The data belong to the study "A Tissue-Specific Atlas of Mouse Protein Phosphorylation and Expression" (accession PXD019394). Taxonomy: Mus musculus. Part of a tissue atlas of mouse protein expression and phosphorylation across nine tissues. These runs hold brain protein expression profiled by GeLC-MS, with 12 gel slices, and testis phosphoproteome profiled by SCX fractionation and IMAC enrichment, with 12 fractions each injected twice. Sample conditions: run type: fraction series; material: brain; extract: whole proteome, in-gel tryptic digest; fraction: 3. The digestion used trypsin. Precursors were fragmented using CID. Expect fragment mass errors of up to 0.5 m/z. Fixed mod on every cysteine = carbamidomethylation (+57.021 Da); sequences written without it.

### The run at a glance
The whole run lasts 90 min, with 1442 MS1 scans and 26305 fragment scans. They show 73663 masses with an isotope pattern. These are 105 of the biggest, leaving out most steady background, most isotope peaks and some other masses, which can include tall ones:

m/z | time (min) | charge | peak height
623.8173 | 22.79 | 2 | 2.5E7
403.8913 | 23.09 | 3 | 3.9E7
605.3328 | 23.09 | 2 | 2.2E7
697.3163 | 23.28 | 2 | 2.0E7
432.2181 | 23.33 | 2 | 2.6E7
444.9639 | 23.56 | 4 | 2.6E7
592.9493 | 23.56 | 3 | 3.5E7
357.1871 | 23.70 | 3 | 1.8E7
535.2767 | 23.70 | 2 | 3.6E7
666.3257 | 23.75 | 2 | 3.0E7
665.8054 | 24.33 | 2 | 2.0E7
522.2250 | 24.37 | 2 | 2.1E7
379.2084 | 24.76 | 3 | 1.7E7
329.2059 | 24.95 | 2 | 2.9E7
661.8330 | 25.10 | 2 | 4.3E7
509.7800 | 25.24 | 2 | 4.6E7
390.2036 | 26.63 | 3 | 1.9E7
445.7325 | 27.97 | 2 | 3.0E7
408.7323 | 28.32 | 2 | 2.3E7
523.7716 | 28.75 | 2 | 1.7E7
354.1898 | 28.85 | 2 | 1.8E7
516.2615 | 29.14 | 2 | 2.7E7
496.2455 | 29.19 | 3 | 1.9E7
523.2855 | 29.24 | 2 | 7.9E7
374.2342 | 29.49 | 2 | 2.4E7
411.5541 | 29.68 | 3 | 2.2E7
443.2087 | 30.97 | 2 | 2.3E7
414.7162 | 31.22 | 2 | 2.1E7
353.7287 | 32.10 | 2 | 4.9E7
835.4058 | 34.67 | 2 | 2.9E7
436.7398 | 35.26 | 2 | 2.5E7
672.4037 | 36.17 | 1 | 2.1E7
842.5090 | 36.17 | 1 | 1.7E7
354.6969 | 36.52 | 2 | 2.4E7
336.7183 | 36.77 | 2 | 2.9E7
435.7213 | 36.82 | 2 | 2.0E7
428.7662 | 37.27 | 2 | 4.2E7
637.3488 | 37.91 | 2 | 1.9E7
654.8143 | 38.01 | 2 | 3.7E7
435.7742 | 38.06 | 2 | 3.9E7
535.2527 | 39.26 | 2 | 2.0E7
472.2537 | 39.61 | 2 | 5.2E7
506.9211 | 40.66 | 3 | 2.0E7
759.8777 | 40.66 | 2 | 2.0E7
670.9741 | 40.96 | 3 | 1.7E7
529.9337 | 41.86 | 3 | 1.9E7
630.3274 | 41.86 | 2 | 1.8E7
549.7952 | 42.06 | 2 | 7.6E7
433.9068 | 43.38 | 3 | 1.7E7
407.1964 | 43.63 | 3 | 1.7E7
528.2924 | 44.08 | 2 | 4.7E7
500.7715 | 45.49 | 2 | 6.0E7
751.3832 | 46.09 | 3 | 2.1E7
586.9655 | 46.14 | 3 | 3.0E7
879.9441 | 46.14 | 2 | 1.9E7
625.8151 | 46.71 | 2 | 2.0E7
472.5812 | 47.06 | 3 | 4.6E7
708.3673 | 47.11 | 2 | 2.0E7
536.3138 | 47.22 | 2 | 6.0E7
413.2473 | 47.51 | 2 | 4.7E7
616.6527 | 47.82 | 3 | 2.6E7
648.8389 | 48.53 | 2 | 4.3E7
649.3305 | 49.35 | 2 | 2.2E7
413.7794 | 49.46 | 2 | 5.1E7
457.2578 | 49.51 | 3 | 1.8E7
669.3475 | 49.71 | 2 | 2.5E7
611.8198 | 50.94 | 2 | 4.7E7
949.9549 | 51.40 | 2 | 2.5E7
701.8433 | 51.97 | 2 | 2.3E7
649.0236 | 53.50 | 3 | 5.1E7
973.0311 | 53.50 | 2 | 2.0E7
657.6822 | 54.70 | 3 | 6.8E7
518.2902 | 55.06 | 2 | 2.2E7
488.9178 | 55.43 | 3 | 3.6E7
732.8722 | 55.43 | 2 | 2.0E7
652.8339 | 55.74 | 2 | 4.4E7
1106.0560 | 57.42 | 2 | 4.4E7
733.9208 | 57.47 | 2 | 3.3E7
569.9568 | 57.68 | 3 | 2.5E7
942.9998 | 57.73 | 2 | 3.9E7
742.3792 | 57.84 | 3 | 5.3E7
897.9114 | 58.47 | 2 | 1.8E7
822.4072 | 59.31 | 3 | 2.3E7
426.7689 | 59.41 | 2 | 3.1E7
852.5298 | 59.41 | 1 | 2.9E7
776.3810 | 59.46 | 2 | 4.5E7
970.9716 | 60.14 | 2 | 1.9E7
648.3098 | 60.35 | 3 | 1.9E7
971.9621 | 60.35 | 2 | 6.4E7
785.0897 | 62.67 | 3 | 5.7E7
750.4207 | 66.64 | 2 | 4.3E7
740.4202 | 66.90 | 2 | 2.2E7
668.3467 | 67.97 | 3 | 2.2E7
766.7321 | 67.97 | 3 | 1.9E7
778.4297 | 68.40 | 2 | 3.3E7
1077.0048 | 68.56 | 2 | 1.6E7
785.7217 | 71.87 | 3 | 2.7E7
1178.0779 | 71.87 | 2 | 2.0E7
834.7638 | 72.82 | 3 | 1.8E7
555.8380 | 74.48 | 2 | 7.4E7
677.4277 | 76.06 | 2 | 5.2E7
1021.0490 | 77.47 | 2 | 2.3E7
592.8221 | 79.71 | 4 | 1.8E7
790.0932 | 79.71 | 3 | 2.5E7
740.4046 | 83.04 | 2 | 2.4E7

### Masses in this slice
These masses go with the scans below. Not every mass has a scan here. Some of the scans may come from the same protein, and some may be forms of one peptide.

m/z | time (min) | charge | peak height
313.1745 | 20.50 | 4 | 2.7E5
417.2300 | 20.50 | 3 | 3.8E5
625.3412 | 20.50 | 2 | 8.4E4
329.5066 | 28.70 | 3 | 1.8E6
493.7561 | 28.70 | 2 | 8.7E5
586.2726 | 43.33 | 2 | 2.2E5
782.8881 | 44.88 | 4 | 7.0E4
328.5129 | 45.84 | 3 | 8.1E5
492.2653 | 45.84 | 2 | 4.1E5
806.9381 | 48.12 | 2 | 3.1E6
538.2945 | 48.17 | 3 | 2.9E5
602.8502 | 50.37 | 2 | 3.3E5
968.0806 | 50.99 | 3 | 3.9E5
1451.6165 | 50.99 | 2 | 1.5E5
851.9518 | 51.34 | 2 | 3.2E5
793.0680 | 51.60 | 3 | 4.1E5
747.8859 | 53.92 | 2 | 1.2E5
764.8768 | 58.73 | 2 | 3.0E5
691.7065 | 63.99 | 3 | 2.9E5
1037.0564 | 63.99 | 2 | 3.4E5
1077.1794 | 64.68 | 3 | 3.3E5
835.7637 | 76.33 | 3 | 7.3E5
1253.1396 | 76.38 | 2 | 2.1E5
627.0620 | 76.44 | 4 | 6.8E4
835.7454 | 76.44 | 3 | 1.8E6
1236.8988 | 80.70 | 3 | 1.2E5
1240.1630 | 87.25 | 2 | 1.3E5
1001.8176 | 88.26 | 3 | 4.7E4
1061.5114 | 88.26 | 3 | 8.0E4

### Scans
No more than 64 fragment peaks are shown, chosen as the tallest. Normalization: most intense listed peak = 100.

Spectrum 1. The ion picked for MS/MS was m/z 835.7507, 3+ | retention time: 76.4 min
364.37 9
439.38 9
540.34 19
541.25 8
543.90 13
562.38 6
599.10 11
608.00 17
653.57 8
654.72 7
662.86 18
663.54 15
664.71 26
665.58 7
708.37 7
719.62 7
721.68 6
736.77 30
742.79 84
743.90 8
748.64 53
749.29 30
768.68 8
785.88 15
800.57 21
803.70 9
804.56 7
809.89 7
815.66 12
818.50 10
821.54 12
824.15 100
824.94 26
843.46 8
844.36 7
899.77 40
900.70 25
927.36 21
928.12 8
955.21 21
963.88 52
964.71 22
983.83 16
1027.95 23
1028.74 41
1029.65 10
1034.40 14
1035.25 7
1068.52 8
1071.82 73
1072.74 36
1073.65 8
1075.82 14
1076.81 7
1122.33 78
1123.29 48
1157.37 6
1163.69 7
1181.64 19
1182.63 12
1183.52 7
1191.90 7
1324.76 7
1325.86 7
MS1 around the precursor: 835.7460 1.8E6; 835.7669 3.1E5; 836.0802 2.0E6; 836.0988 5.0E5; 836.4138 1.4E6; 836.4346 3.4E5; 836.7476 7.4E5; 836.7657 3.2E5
Fragment assignments: 439.38 y3 | 540.34 y4 | 541.25 y4+i | 653.57 y5 | 662.86 y12(2+) | 719.62 y13(2+) | 768.68 b18(2+) | 800.57 y6 | 899.77 y7 | 900.70 y7+i | 927.36 b21(2+) or a12 | 983.83 b22(2+) | 1034.40 b23(2+) | 1068.52 b13 | 1075.82 b24-H2O(2+) | 1157.37 b25-H2O(2+) | 1163.69 b14-H2O | 1181.64 b14 | 1182.63 b14+i | 1324.76 y12
Plausible peptides:
- EEGVGGSGGGPALLPAEGAVFLTTYR: 0.90

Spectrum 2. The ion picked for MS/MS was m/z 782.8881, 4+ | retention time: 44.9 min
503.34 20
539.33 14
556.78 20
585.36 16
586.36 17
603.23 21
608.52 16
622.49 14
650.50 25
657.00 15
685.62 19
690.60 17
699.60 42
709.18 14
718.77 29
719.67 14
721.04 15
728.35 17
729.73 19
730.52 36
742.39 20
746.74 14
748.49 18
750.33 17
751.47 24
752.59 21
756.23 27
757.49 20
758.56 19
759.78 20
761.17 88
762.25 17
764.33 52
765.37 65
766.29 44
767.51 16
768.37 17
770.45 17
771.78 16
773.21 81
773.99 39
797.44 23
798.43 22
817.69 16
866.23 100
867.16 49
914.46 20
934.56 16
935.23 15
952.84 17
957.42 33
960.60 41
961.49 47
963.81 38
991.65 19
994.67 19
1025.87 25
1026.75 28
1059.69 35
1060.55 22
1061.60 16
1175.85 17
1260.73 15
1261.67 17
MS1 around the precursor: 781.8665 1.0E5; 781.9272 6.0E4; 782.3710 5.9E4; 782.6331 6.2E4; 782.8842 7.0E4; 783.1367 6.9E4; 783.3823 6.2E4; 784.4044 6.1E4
Fragment assignments: 608.52 y5 | 699.60 b13(2+) | 742.39 b7-NH3 | 817.69 y15(2+) or y23-H2O(3+) | 866.23 y16(2+) | 934.56 y17(2+) | 1260.73 b12 or b24(2+)
Plausible peptides:
- RPAYGDVTVTSLHPGGSAHFHCATGYQLK as its M+1 isotope: 0.98

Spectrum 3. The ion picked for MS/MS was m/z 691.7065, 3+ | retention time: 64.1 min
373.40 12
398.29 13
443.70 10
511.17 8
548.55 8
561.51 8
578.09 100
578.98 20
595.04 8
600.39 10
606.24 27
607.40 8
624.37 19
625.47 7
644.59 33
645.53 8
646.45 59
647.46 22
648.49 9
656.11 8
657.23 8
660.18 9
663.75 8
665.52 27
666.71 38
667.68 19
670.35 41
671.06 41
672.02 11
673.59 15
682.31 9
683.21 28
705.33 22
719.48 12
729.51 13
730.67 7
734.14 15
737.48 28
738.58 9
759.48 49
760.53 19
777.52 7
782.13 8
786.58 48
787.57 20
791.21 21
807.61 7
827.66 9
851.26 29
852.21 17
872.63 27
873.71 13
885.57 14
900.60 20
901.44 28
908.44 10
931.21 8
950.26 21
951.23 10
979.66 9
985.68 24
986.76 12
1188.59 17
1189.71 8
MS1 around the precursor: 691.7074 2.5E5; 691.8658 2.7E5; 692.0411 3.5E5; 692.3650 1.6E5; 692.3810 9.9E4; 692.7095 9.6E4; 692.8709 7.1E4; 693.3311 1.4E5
Fragment assignments: 373.40 y3 | 548.55 y10(2+) | 595.04 b11(2+) | 600.39 y5 | 606.24 y11(2+) | 644.59 b12(2+) | 663.75 b13-H2O(2+) | 665.52 b6 | 705.33 y13(2+) | 729.51 y6 | 730.67 y6+i | 737.48 b14(2+) | 786.58 y7 | 787.57 y7+i | 851.26 b16(2+) | 885.57 y8 | 900.60 b17(2+) | 931.21 y17(2+) | 950.26 b18(2+) | 1188.59 b11 | 1189.71 b11+i
Plausible peptides:
- VIFTGM[Oxidation]PTDPLVGEQVVVR: 0.99

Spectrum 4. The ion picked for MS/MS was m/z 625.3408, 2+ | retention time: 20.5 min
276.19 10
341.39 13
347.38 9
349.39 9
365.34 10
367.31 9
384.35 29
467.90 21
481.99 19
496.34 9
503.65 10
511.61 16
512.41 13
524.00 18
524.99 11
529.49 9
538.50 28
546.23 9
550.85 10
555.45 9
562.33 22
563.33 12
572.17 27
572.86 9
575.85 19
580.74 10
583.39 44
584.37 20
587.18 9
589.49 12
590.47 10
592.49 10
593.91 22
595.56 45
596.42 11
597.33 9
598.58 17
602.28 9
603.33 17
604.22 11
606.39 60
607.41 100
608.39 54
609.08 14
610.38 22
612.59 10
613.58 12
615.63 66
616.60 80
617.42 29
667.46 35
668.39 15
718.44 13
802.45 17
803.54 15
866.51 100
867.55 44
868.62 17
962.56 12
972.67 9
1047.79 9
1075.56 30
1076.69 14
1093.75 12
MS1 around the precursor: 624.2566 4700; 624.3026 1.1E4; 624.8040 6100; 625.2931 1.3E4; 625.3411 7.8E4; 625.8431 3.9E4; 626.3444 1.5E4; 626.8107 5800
Fragment assignments: 367.31 b3-NH3 | 384.35 b3 | 512.41 y4 | 538.50 b5 or b10(2+) | 575.85 y10(2+) | 583.39 y5 | 584.37 y5+i | 616.60 parent-H2O(2+) | 667.46 b6 | 668.39 b6+i | 866.51 y8 | 867.55 y8+i | 962.56 b9 | 1075.56 b10 | 1076.69 b10+i
Plausible peptides:
- VQRPGEASHLR: 0.99

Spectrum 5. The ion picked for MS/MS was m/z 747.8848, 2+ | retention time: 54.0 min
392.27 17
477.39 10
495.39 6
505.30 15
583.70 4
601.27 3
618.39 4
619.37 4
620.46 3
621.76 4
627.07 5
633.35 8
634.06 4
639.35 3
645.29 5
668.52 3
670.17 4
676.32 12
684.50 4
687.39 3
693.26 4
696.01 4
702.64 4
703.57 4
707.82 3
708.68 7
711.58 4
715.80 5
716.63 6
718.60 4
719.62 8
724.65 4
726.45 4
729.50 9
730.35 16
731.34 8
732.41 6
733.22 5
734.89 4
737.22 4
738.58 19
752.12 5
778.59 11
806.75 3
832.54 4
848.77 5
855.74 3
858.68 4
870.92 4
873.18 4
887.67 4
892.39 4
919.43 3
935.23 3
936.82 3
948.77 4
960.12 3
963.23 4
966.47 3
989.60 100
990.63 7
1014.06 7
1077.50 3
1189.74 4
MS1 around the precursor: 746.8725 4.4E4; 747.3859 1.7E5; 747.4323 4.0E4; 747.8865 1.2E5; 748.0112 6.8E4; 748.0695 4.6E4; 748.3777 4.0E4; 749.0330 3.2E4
Fragment assignments: 392.27 b3 | 477.39 a4 | 505.30 b4 | 633.35 y11(2+) | 738.58 parent-H2O(2+) | 778.59 y7 | 989.60 y9 | 990.63 y9+i
Plausible peptides:
- LDYLPNPQFSTAK as its M+1 isotope: 0.50

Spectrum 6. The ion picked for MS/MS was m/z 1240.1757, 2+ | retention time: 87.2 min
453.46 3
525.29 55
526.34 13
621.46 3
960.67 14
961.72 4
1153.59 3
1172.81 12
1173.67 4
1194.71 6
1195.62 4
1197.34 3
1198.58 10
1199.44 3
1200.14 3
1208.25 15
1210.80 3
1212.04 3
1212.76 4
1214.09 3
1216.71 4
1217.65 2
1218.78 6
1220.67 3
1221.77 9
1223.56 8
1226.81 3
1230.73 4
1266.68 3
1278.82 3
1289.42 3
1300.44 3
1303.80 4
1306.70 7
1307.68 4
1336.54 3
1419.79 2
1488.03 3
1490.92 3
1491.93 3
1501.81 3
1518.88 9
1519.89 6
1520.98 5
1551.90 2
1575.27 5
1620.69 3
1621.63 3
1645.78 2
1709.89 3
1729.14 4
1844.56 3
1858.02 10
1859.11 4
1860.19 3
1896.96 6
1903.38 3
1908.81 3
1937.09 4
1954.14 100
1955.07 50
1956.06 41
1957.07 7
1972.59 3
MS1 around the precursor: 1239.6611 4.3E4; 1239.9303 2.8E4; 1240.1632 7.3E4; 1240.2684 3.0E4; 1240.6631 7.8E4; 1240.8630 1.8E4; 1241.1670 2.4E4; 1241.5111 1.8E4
Fragment assignments: 525.29 b5 | 526.34 b5+i | 621.46 y5 | 960.67 y8 | 961.72 y8+i | 1172.81 y10 | 1173.67 y10+i | 1230.73 parent-H2O(2+) | 1278.82 a11 | 1306.70 b11 | 1307.68 b11+i | 1419.79 b12 | 1488.03 y12 | 1490.92 a13 | 1501.81 b13-NH3 | 1518.88 b13 | 1519.89 b13+i | 1729.14 b15 | 1858.02 b16 | 1859.11 b16+i | 1937.09 y16-NH3 | 1954.14 y16 | 1955.07 y16+i
Plausible peptides:
- GVRPDPLQQWELVPIEVFEAR as its M+1 isotope: 0.90

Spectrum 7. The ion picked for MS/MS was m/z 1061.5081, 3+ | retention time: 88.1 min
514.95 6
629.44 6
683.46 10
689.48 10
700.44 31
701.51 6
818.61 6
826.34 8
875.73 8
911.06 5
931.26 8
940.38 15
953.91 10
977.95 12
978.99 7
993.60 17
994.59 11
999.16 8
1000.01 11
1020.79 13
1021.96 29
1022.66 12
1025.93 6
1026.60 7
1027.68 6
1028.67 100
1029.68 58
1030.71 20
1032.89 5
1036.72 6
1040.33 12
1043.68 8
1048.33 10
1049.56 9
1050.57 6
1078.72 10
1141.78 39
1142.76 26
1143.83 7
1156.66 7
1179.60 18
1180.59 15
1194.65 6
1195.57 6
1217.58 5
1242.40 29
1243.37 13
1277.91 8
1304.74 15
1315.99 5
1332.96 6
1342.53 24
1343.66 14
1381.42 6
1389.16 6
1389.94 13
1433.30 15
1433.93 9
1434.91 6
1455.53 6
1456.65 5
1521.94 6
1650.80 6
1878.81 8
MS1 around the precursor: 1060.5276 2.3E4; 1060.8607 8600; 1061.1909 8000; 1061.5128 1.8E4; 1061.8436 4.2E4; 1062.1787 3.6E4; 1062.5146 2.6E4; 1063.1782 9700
Fragment assignments: 514.95 y10(2+) | 629.44 b6 | 689.48 y7 | 700.44 b7 | 701.51 b7+i | 818.61 y8 | 875.73 b16(2+) | 940.38 b17(2+) | 993.60 b10 | 994.59 b10+i | 1028.67 y10 | 1029.68 y10+i | 1141.78 y11 | 1142.76 y11+i | 1156.66 b11 | 1242.40 y22(2+) | 1277.91 y23(2+) | 1304.74 y12 | 1342.53 y24(2+) | 1389.16 b25(2+) | 1433.93 y13 | 1434.91 y13+i | 1521.94 b14 | 1650.80 b15 | 1878.81 b17
Plausible peptides:
- N[Deamidated]GNNVEAPPVYDSYEVEYLPIEGLLSSGR: 0.55
- NGNN[Deamidated]VEAPPVYDSYEVEYLPIEGLLSSGR: 0.15
- NGN[Deamidated]NVEAPPVYDSYEVEYLPIEGLLSSGR: 0.15
The peaks do not settle the modification site.

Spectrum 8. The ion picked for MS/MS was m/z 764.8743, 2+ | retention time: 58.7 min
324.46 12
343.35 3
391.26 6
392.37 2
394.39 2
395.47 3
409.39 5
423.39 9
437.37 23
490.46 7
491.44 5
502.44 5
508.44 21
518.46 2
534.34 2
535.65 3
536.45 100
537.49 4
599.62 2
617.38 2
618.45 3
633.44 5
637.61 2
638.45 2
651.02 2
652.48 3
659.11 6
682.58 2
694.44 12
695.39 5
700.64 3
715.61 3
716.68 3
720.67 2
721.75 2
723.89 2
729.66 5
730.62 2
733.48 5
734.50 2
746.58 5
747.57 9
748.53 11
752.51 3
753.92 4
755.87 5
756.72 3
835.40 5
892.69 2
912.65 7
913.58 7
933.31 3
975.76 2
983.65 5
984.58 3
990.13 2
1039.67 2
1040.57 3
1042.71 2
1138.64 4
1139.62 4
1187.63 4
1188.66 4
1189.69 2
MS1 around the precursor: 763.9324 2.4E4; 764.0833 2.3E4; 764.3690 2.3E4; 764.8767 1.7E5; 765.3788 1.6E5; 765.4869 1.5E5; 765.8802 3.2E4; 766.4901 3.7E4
Fragment assignments: 324.46 b3-H2O | 391.26 y3 | 490.46 y4 | 518.46 a5 | 617.38 b6 | 694.44 y6 | 695.39 y6+i | 747.57 y7-H2O | 748.53 y7-NH3 | 835.40 b8 | 892.69 b9 | 912.65 y8 | 983.65 y9 | 984.58 y9+i | 1039.67 b10 | 1138.64 b11 | 1139.62 b11+i | 1187.63 y11
Plausible peptides:
- VLEGM[Oxidation]AFAGFVSER: 0.99

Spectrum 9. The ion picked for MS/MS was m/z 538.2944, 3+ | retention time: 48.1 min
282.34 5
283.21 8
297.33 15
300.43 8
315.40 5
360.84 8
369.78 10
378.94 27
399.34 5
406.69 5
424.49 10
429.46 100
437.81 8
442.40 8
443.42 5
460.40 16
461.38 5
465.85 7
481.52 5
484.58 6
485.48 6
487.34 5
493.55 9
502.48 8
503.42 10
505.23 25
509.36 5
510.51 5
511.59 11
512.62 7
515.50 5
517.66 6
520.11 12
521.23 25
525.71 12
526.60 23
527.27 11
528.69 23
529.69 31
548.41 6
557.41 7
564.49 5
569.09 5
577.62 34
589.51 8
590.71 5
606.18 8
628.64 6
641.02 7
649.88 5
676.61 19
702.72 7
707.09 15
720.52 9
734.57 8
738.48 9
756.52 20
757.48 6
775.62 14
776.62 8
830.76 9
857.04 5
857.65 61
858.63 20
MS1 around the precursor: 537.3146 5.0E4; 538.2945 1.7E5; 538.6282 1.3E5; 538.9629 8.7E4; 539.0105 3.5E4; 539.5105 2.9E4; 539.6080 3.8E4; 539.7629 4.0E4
Fragment assignments: 297.33 y3-H2O | 315.40 y3 | 369.78 b8-H2O(2+) | 378.94 b8(2+) | 429.46 y8(2+) | 442.40 b5-H2O | 460.40 b5 | 461.38 b5+i | 493.55 y9(2+) | 520.11 b11(2+) | 577.62 y11(2+) | 676.61 b14-H2O(2+) | 707.09 y14(2+) | 738.48 b8-H2O | 756.52 b8 | 757.48 b8+i | 857.65 y8 | 858.63 y8+i
Plausible peptides:
- LSSTAPAQPGQLFAPK: 0.90

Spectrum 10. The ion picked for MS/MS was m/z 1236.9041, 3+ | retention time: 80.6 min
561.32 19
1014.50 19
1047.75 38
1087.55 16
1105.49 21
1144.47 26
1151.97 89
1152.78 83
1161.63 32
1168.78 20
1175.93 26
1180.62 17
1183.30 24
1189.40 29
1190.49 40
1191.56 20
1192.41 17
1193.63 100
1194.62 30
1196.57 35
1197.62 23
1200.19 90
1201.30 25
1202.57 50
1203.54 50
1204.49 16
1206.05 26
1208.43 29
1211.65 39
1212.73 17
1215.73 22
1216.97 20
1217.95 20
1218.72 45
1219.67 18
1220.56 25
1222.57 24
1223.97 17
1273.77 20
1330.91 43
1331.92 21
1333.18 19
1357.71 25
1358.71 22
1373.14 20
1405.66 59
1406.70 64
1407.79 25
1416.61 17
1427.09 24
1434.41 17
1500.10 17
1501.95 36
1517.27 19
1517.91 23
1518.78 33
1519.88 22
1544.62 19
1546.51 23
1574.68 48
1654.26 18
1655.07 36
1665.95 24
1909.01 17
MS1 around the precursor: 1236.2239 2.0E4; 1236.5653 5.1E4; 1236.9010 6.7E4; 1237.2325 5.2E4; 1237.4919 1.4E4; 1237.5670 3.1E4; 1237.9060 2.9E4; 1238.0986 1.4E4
Fragment assignments: 561.32 y4 | 1047.75 b8 | 1151.97 y19(2+) | 1161.63 b9 | 1175.93 b19(2+) | 1273.77 y21(2+) | 1330.91 y22(2+) | 1357.71 y11 | 1358.71 y11+i | 1405.66 b11 | 1406.70 b11+i | 1517.27 b25(2+) | 1517.91 y12
Plausible peptides:
- FPEKDWEDNPFPQGIELFCQPSGWQLCPER as its M+2 isotope: 0.40
- FPEKDWEDNPFPQGIELFCQ[Deamidated]PSGWQLCPER as its M+1 isotope: 0.25
- FPEKDWEDNPFPQGIELFCQPSGWQ[Deamidated]LCPER as its M+1 isotope: 0.10
- FPEKDWEDNPFPQ[Deamidated]GIELFCQPSGWQLCPER as its M+1 isotope: 0.05
The 1 Da shift has two readings: isotope or deamidation.

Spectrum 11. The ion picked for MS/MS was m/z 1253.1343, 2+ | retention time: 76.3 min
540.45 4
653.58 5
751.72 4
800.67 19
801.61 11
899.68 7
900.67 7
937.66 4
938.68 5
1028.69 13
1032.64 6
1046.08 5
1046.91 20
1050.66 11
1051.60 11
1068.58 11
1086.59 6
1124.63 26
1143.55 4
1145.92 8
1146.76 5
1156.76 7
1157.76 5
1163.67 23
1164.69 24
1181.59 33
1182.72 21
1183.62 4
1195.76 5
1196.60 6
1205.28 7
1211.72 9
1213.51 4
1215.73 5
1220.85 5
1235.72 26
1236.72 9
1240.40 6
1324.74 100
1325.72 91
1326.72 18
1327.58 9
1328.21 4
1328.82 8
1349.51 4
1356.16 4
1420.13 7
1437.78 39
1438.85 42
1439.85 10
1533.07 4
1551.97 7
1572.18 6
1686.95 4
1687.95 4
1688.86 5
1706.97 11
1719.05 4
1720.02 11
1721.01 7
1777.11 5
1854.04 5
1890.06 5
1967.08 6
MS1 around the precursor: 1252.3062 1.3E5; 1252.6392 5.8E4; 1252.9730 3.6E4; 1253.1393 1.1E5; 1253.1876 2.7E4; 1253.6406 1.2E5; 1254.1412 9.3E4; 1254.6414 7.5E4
The same neutral mass as scan 1, at another charge and at about the same time. Recurring here: that scan's b13, b14, y4, y5, y7 and y12.
Fragment assignments: 540.45 y4 | 653.58 y5 | 899.68 y7 | 1046.08 y22(2+) | 1050.66 b13-H2O | 1068.58 b13 | 1086.59 y23-H2O(2+) | 1156.76 y10 | 1157.76 y10+i | 1163.67 b14-H2O | 1181.59 b14 | 1182.72 b14+i | 1324.74 y12 | 1325.72 y12+i | 1437.78 y13 | 1438.85 y13+i | 1688.86 b20-NH3 | 1719.05 y16 | 1890.06 y19
Plausible peptides:
- EEGVGGSGGGPALLPAEGAVFLTTYR: 0.90

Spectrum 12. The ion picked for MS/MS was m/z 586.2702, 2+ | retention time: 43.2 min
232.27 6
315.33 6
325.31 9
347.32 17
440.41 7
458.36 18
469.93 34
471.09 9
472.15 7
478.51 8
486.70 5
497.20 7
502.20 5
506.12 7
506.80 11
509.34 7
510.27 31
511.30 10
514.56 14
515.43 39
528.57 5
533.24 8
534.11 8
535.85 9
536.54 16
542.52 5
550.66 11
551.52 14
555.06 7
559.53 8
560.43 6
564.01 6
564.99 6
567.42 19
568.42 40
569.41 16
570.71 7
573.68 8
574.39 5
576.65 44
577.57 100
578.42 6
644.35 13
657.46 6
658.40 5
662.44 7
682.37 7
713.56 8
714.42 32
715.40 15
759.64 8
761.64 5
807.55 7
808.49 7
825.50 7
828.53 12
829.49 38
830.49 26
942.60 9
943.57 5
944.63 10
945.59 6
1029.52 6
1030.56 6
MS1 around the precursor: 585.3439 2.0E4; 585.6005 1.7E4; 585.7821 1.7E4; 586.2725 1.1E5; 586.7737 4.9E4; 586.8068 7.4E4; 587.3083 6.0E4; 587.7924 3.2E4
Fragment assignments: 232.27 y2 | 315.33 a4 | 325.31 b4-H2O | 347.32 y3 | 440.41 b5-H2O | 458.36 b5 | 510.27 y4 | 511.30 y4+i | 515.43 b6 or y9(2+) | 577.57 parent-H2O(2+) | 644.35 b7-H2O | 657.46 y5 | 662.44 b7 | 714.42 y6 | 715.40 y6+i | 807.55 b8-H2O | 825.50 b8 | 829.49 y7 | 830.49 y7+i | 942.60 y8 | 943.57 y8+i | 1029.52 y9
Plausible peptides:
- AASLDGFYN[Deamidated]GR: 0.98

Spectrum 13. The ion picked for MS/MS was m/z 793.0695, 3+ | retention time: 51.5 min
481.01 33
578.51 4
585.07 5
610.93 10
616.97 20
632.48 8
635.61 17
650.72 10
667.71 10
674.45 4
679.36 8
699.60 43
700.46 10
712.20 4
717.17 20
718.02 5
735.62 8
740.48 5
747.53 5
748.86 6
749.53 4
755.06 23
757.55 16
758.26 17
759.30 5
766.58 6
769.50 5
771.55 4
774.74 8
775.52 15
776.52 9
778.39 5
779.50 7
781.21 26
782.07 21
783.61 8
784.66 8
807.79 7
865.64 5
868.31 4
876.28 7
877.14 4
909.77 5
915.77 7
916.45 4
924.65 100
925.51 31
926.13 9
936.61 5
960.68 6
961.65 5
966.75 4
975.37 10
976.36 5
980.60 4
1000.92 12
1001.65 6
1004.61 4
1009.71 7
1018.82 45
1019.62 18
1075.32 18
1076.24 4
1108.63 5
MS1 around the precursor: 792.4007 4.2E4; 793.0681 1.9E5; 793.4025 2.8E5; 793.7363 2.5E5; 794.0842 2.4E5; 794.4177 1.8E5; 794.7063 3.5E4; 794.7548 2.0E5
Fragment assignments: 481.01 y8(2+) | 616.97 y17(3+) | 635.61 y11(2+) | 650.72 y18(3+) | 699.60 y13(2+) | 717.17 y20(3+) | 755.06 y21(3+) | 781.21 b16(2+) | 924.65 y17(2+) | 960.68 y8 | 975.37 y18(2+) | 1018.82 y19(2+) | 1075.32 y20(2+) or y9 | 1108.63 b11
Plausible peptides:
- DLLSTPHTN[Deamidated]GAPPDSGFLRPQR: 0.85

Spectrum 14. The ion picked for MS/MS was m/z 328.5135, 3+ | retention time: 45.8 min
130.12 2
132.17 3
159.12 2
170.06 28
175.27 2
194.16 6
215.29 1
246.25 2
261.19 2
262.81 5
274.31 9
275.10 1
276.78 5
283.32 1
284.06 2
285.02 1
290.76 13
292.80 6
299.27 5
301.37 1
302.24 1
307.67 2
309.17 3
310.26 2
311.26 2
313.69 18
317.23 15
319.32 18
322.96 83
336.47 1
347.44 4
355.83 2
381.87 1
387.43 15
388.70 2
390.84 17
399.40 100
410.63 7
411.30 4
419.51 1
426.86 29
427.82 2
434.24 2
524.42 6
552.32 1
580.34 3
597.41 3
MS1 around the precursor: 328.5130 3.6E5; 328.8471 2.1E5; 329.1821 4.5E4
Fragment assignments: 262.81 y4(2+) | 274.31 y2 | 299.27 b4(2+) | 319.32 y5(2+) or a2 | 322.96 parent-H2O(3+) | 387.43 y3 | 399.40 y6(2+) | 524.42 y4 | 597.41 b4
Plausible peptides:
- WCLHIVR: 0.99

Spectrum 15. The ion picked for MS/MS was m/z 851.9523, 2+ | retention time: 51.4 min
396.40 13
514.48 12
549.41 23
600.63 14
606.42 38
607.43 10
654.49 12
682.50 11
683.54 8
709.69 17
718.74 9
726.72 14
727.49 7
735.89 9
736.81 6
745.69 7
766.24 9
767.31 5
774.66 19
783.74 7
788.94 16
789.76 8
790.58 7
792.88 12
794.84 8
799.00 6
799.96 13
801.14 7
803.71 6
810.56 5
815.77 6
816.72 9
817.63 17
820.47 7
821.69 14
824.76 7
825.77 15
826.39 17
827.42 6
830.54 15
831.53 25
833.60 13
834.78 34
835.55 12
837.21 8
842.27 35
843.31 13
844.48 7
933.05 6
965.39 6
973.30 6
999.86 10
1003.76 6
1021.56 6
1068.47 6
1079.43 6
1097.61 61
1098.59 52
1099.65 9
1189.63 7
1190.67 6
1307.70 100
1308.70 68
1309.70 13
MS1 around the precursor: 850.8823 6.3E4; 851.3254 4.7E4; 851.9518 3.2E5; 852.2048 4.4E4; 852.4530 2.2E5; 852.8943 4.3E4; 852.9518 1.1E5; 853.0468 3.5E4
Fragment assignments: 396.40 b4 | 514.48 y4 | 549.41 y10(2+) | 606.42 b6 | 607.43 b6+i | 654.49 y12(2+) | 682.50 y6 | 1021.56 b10 | 1097.61 y10 | 1098.59 y10+i | 1189.63 b12 | 1190.67 b12+i | 1307.70 y12 | 1308.70 y12+i
Plausible peptides:
- GPLQPLPGTCPAPEIR: 0.90

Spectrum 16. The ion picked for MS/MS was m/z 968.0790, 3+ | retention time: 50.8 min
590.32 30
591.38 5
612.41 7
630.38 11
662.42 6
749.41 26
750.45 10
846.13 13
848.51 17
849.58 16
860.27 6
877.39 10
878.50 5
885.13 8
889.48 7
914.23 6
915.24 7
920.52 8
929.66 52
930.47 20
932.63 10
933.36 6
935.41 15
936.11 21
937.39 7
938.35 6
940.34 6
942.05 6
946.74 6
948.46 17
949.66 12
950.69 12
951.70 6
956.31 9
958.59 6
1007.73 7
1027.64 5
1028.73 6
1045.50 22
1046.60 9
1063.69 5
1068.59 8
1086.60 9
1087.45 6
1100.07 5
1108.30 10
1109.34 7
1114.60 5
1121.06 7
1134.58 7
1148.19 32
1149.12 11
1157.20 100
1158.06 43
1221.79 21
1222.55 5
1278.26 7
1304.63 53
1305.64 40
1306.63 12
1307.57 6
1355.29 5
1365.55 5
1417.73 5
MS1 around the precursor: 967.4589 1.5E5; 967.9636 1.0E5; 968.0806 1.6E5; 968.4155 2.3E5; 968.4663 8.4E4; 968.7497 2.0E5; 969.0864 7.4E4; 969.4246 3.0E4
Fragment assignments: 590.32 b5 | 591.38 b5+i | 662.42 y5 | 749.41 y6 | 750.45 y6+i | 846.13 y15(2+) | 877.39 y7 | 878.50 y7+i | 885.13 b16(2+) | 889.48 b8 | 929.66 y16(2+) | 935.41 parent-H3PO4(3+) | 948.46 y8 | 958.59 y18-H3PO4(2+) | 1028.73 b20-H3PO4(2+) | 1045.50 b10 | 1046.60 b10+i | 1068.59 b20-H2O(2+) | 1108.30 y20(2+) or y21-H3PO4(2+) | 1114.60 b11-H3PO4 | 1121.06 b21(2+) | 1134.58 y10 | 1148.19 y21-H2O(2+) | 1157.20 y21(2+) | 1221.79 y22(2+) | 1278.26 y23(2+)
Plausible peptides:
- ALYLEPSDGVS[Phospho]PTQETGEAQSQDDER: 0.95

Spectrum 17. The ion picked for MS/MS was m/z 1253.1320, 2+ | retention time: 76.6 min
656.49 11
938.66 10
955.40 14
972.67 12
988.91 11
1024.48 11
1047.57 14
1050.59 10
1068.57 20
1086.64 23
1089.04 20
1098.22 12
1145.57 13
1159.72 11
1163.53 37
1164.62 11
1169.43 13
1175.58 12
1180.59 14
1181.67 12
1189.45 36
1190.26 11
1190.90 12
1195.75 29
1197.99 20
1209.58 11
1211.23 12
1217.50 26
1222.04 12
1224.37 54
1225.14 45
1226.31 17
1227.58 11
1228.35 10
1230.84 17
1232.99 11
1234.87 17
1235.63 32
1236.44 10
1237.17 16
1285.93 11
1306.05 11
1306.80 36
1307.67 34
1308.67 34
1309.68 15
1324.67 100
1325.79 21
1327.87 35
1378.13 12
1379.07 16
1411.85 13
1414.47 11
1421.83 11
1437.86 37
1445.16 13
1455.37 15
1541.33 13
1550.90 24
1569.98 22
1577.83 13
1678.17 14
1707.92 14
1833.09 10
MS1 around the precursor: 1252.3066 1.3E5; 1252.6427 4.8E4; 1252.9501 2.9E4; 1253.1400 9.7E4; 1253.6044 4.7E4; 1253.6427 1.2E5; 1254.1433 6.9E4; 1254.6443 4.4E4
The same precursor as scan 11 and at about the same time. Shared peaks include that scan's b13, y12 and y13.
Fragment assignments: 955.40 b12 | 1050.59 b13-H2O | 1068.57 b13 | 1163.53 b14-H2O | 1164.62 b14-H2O+i | 1209.58 y11-H2O | 1227.58 y11 | 1324.67 y12 | 1325.79 y12+i | 1437.86 y13 | 1550.90 y14 | 1833.09 y18
Plausible peptides:
- EEGVGGSGGGPALLPAEGAVFLTTYR: 0.60

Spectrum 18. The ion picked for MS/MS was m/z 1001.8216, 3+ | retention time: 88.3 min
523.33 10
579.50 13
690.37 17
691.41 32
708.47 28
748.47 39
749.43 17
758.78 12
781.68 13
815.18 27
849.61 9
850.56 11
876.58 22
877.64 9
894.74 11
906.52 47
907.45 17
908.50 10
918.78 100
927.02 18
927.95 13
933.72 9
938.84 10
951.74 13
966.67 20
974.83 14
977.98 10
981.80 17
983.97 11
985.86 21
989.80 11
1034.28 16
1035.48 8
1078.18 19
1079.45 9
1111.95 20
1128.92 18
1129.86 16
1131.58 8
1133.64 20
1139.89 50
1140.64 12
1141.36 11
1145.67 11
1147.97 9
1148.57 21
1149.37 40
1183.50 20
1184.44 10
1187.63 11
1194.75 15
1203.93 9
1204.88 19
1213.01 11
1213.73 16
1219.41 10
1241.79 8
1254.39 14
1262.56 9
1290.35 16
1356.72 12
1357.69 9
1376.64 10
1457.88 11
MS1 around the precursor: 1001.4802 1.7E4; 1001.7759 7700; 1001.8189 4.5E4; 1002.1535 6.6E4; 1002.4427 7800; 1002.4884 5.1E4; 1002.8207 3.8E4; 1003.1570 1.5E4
Fragment assignments: 523.33 y4 | 579.50 b5 | 690.37 b6-H2O | 691.41 y6 | 708.47 b6 | 748.47 y7 | 749.43 y7+i | 849.61 y8 | 876.58 b8 | 877.64 b8+i | 906.52 y9 | 907.45 y9+i | 927.02 b18-H2O(2+) | 985.86 b19(2+) | 1078.18 b21(2+) | 1128.92 b22(2+) | 1133.64 y11 | 1139.89 y23-H2O(2+) | 1187.63 b11
Plausible peptides:
- TACFVEPAPDVVAVLDSVVQGTGPACESK: 0.90

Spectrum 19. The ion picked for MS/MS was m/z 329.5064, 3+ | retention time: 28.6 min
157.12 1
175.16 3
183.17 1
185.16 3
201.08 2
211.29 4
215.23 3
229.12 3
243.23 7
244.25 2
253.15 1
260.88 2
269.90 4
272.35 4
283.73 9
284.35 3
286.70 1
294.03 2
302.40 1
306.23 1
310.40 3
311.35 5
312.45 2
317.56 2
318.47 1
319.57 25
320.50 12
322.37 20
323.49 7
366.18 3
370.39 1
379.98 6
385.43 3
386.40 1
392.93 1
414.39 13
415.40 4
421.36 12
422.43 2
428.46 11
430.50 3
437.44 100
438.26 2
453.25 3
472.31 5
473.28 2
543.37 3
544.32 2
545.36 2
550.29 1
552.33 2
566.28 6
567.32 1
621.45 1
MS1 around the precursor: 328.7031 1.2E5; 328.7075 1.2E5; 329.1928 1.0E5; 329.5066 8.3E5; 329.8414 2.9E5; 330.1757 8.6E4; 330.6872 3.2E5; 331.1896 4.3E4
Fragment assignments: 175.16 y1 | 229.12 b2 | 283.73 b5(2+) | 311.35 y5(2+) | 322.37 y2 | 366.18 b3 | 379.98 y6(2+) | 421.36 y3 | 422.43 y3+i | 428.46 y7-H2O(2+) | 437.44 y7(2+) | 566.28 b5 | 567.32 b5+i
Plausible peptides:
- LDHAEVFR: 0.99

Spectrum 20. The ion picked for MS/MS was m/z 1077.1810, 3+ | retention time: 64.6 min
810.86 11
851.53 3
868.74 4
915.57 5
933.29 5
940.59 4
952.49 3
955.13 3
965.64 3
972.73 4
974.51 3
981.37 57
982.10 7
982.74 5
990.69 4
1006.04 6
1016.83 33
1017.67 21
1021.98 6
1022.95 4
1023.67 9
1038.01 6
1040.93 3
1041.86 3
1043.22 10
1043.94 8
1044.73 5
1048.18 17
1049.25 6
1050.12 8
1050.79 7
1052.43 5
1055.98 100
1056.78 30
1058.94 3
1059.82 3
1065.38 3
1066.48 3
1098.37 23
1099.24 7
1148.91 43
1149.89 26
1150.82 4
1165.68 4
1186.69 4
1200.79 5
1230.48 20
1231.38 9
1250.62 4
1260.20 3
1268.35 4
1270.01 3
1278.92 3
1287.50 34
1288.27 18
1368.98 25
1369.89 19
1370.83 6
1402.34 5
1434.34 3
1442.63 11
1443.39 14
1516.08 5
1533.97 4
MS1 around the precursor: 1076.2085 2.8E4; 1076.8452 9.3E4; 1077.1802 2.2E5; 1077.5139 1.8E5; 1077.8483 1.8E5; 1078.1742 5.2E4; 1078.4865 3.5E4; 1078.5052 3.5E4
Fragment assignments: 810.86 y14(2+) | 981.37 y17(2+) | 1016.83 y18(2+) | 1098.37 y19(2+) | 1148.91 y20(2+) | 1230.48 y21(2+) | 1287.50 y22(2+) | 1368.98 y23(2+) | 1442.63 y24(2+)
Plausible peptides:
- TPM[Oxidation]FYNYTYAPEDTEVLRPYSN[Deamidated]VSNLK: 0.50
- TPM[Oxidation]FYNYTYAPEDTEVLRPYSNVSN[Deamidated]LK: 0.40

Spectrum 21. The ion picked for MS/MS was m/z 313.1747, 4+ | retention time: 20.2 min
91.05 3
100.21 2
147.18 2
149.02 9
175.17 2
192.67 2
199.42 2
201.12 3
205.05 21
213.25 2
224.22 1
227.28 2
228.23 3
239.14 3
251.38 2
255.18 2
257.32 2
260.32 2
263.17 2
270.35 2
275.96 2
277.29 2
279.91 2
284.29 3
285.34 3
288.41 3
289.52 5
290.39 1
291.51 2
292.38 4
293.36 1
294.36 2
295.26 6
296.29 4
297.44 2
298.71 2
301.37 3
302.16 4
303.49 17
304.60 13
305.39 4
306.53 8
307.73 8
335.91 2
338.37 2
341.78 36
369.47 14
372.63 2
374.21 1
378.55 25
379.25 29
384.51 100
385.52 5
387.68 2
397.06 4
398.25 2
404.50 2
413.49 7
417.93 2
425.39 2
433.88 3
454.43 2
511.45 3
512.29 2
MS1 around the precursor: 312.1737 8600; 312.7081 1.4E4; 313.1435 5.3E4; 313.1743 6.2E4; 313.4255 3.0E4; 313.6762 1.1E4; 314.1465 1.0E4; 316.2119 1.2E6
Fragment assignments: 175.17 y1 | 228.23 b2 | 341.78 y9(3+) | 369.47 b7(2+) | 378.55 y10-H2O(3+) or y10-NH3(3+)
Plausible peptides:
- VQRPGEASHLR: 0.99

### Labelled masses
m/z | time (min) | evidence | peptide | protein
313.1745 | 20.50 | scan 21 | VQRPGEASHLR | Sbf1
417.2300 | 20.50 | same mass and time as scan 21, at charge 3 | VQRPGEASHLR | Sbf1
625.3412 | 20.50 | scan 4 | VQRPGEASHLR | Sbf1
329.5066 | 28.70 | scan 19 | LDHAEVFR | Sbf1
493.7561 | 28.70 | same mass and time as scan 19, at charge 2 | LDHAEVFR | Sbf1
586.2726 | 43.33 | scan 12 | AASLDGFYN[Deamidated]GR | Sez6
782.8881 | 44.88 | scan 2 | RPAYGDVTVTSLHPGGSAHFHCATGYQLK as its M+1 isotope | Sez6
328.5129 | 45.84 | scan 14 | WCLHIVR | Sbf1
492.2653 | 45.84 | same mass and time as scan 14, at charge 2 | WCLHIVR | Sbf1
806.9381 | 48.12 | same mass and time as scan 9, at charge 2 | LSSTAPAQPGQLFAPK | Sbf1
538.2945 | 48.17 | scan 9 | LSSTAPAQPGQLFAPK | Sbf1
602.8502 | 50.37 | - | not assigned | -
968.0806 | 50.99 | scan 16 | ALYLEPSDGVS[Phospho]PTQETGEAQSQDDER | Sbf1
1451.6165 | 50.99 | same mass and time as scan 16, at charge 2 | ALYLEPSDGVS[Phospho]PTQETGEAQSQDDER | Sbf1
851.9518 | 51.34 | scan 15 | GPLQPLPGTCPAPEIR | Plxnd1
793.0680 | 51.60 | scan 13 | DLLSTPHTN[Deamidated]GAPPDSGFLRPQR | Sbf1
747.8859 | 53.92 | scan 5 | LDYLPNPQFSTAK as its M+1 isotope (only a guess) | Plxnd1, if the peptide is right
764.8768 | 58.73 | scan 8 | VLEGM[Oxidation]AFAGFVSER | Sbf1
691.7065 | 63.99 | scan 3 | VIFTGM[Oxidation]PTDPLVGEQVVVR | Sbf1
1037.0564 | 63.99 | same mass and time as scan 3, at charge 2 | VIFTGM[Oxidation]PTDPLVGEQVVVR | Sbf1
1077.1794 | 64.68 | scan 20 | TPM[Oxidation]FYNYTYAPEDTEVLRPYSN[Deamidated]VSNLK (uncertain) | Sbf1
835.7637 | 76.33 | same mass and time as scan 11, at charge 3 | EEGVGGSGGGPALLPAEGAVFLTTYR | Sbf1
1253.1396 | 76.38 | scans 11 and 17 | EEGVGGSGGGPALLPAEGAVFLTTYR | Sbf1
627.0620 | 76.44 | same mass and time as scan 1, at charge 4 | EEGVGGSGGGPALLPAEGAVFLTTYR | Sbf1
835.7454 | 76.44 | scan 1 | EEGVGGSGGGPALLPAEGAVFLTTYR | Sbf1
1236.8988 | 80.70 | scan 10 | FPEKDWEDNPFPQGIELFCQPSGWQLCPER as its M+2 isotope (only a guess) | Sbf1, if the peptide is right
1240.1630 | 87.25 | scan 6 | GVRPDPLQQWELVPIEVFEAR as its M+1 isotope | Sbf1
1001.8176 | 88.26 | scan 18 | TACFVEPAPDVVAVLDSVVQGTGPACESK | Plxnd1
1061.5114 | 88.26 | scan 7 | N[Deamidated]GNNVEAPPVYDSYEVEYLPIEGLLSSGR (site uncertain) | Sez6

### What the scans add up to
- Scans 1, 3, 4, 6, 8, 9, 11, 13, 14, 16, 19, 20 and 21: 11 peptides of Myotubularin-related protein 5 (Sbf1, Q6ZPE2). These scans cover residues 116-131, 139-146, 384-390, 419-432, 489-499, 696-721, 910-954, 1302-1323, 1337-1357 and 1564-1590 of its 1867 residues. Scans 10 and 17 may belong here too.
- Scans 2, 7 and 12: 3 peptides of Seizure protein 6 (Sez6, Q7TSK2). These scans cover residues 359-387, 472-500 and 894-904 of its 991 residues.
- Scans 15 and 18: 2 peptides of Plexin-D1 (Plxnd1, Q3UH93). These scans cover residues 407-435 and 881-896 of its 1925 residues. Scan 5 may belong here too.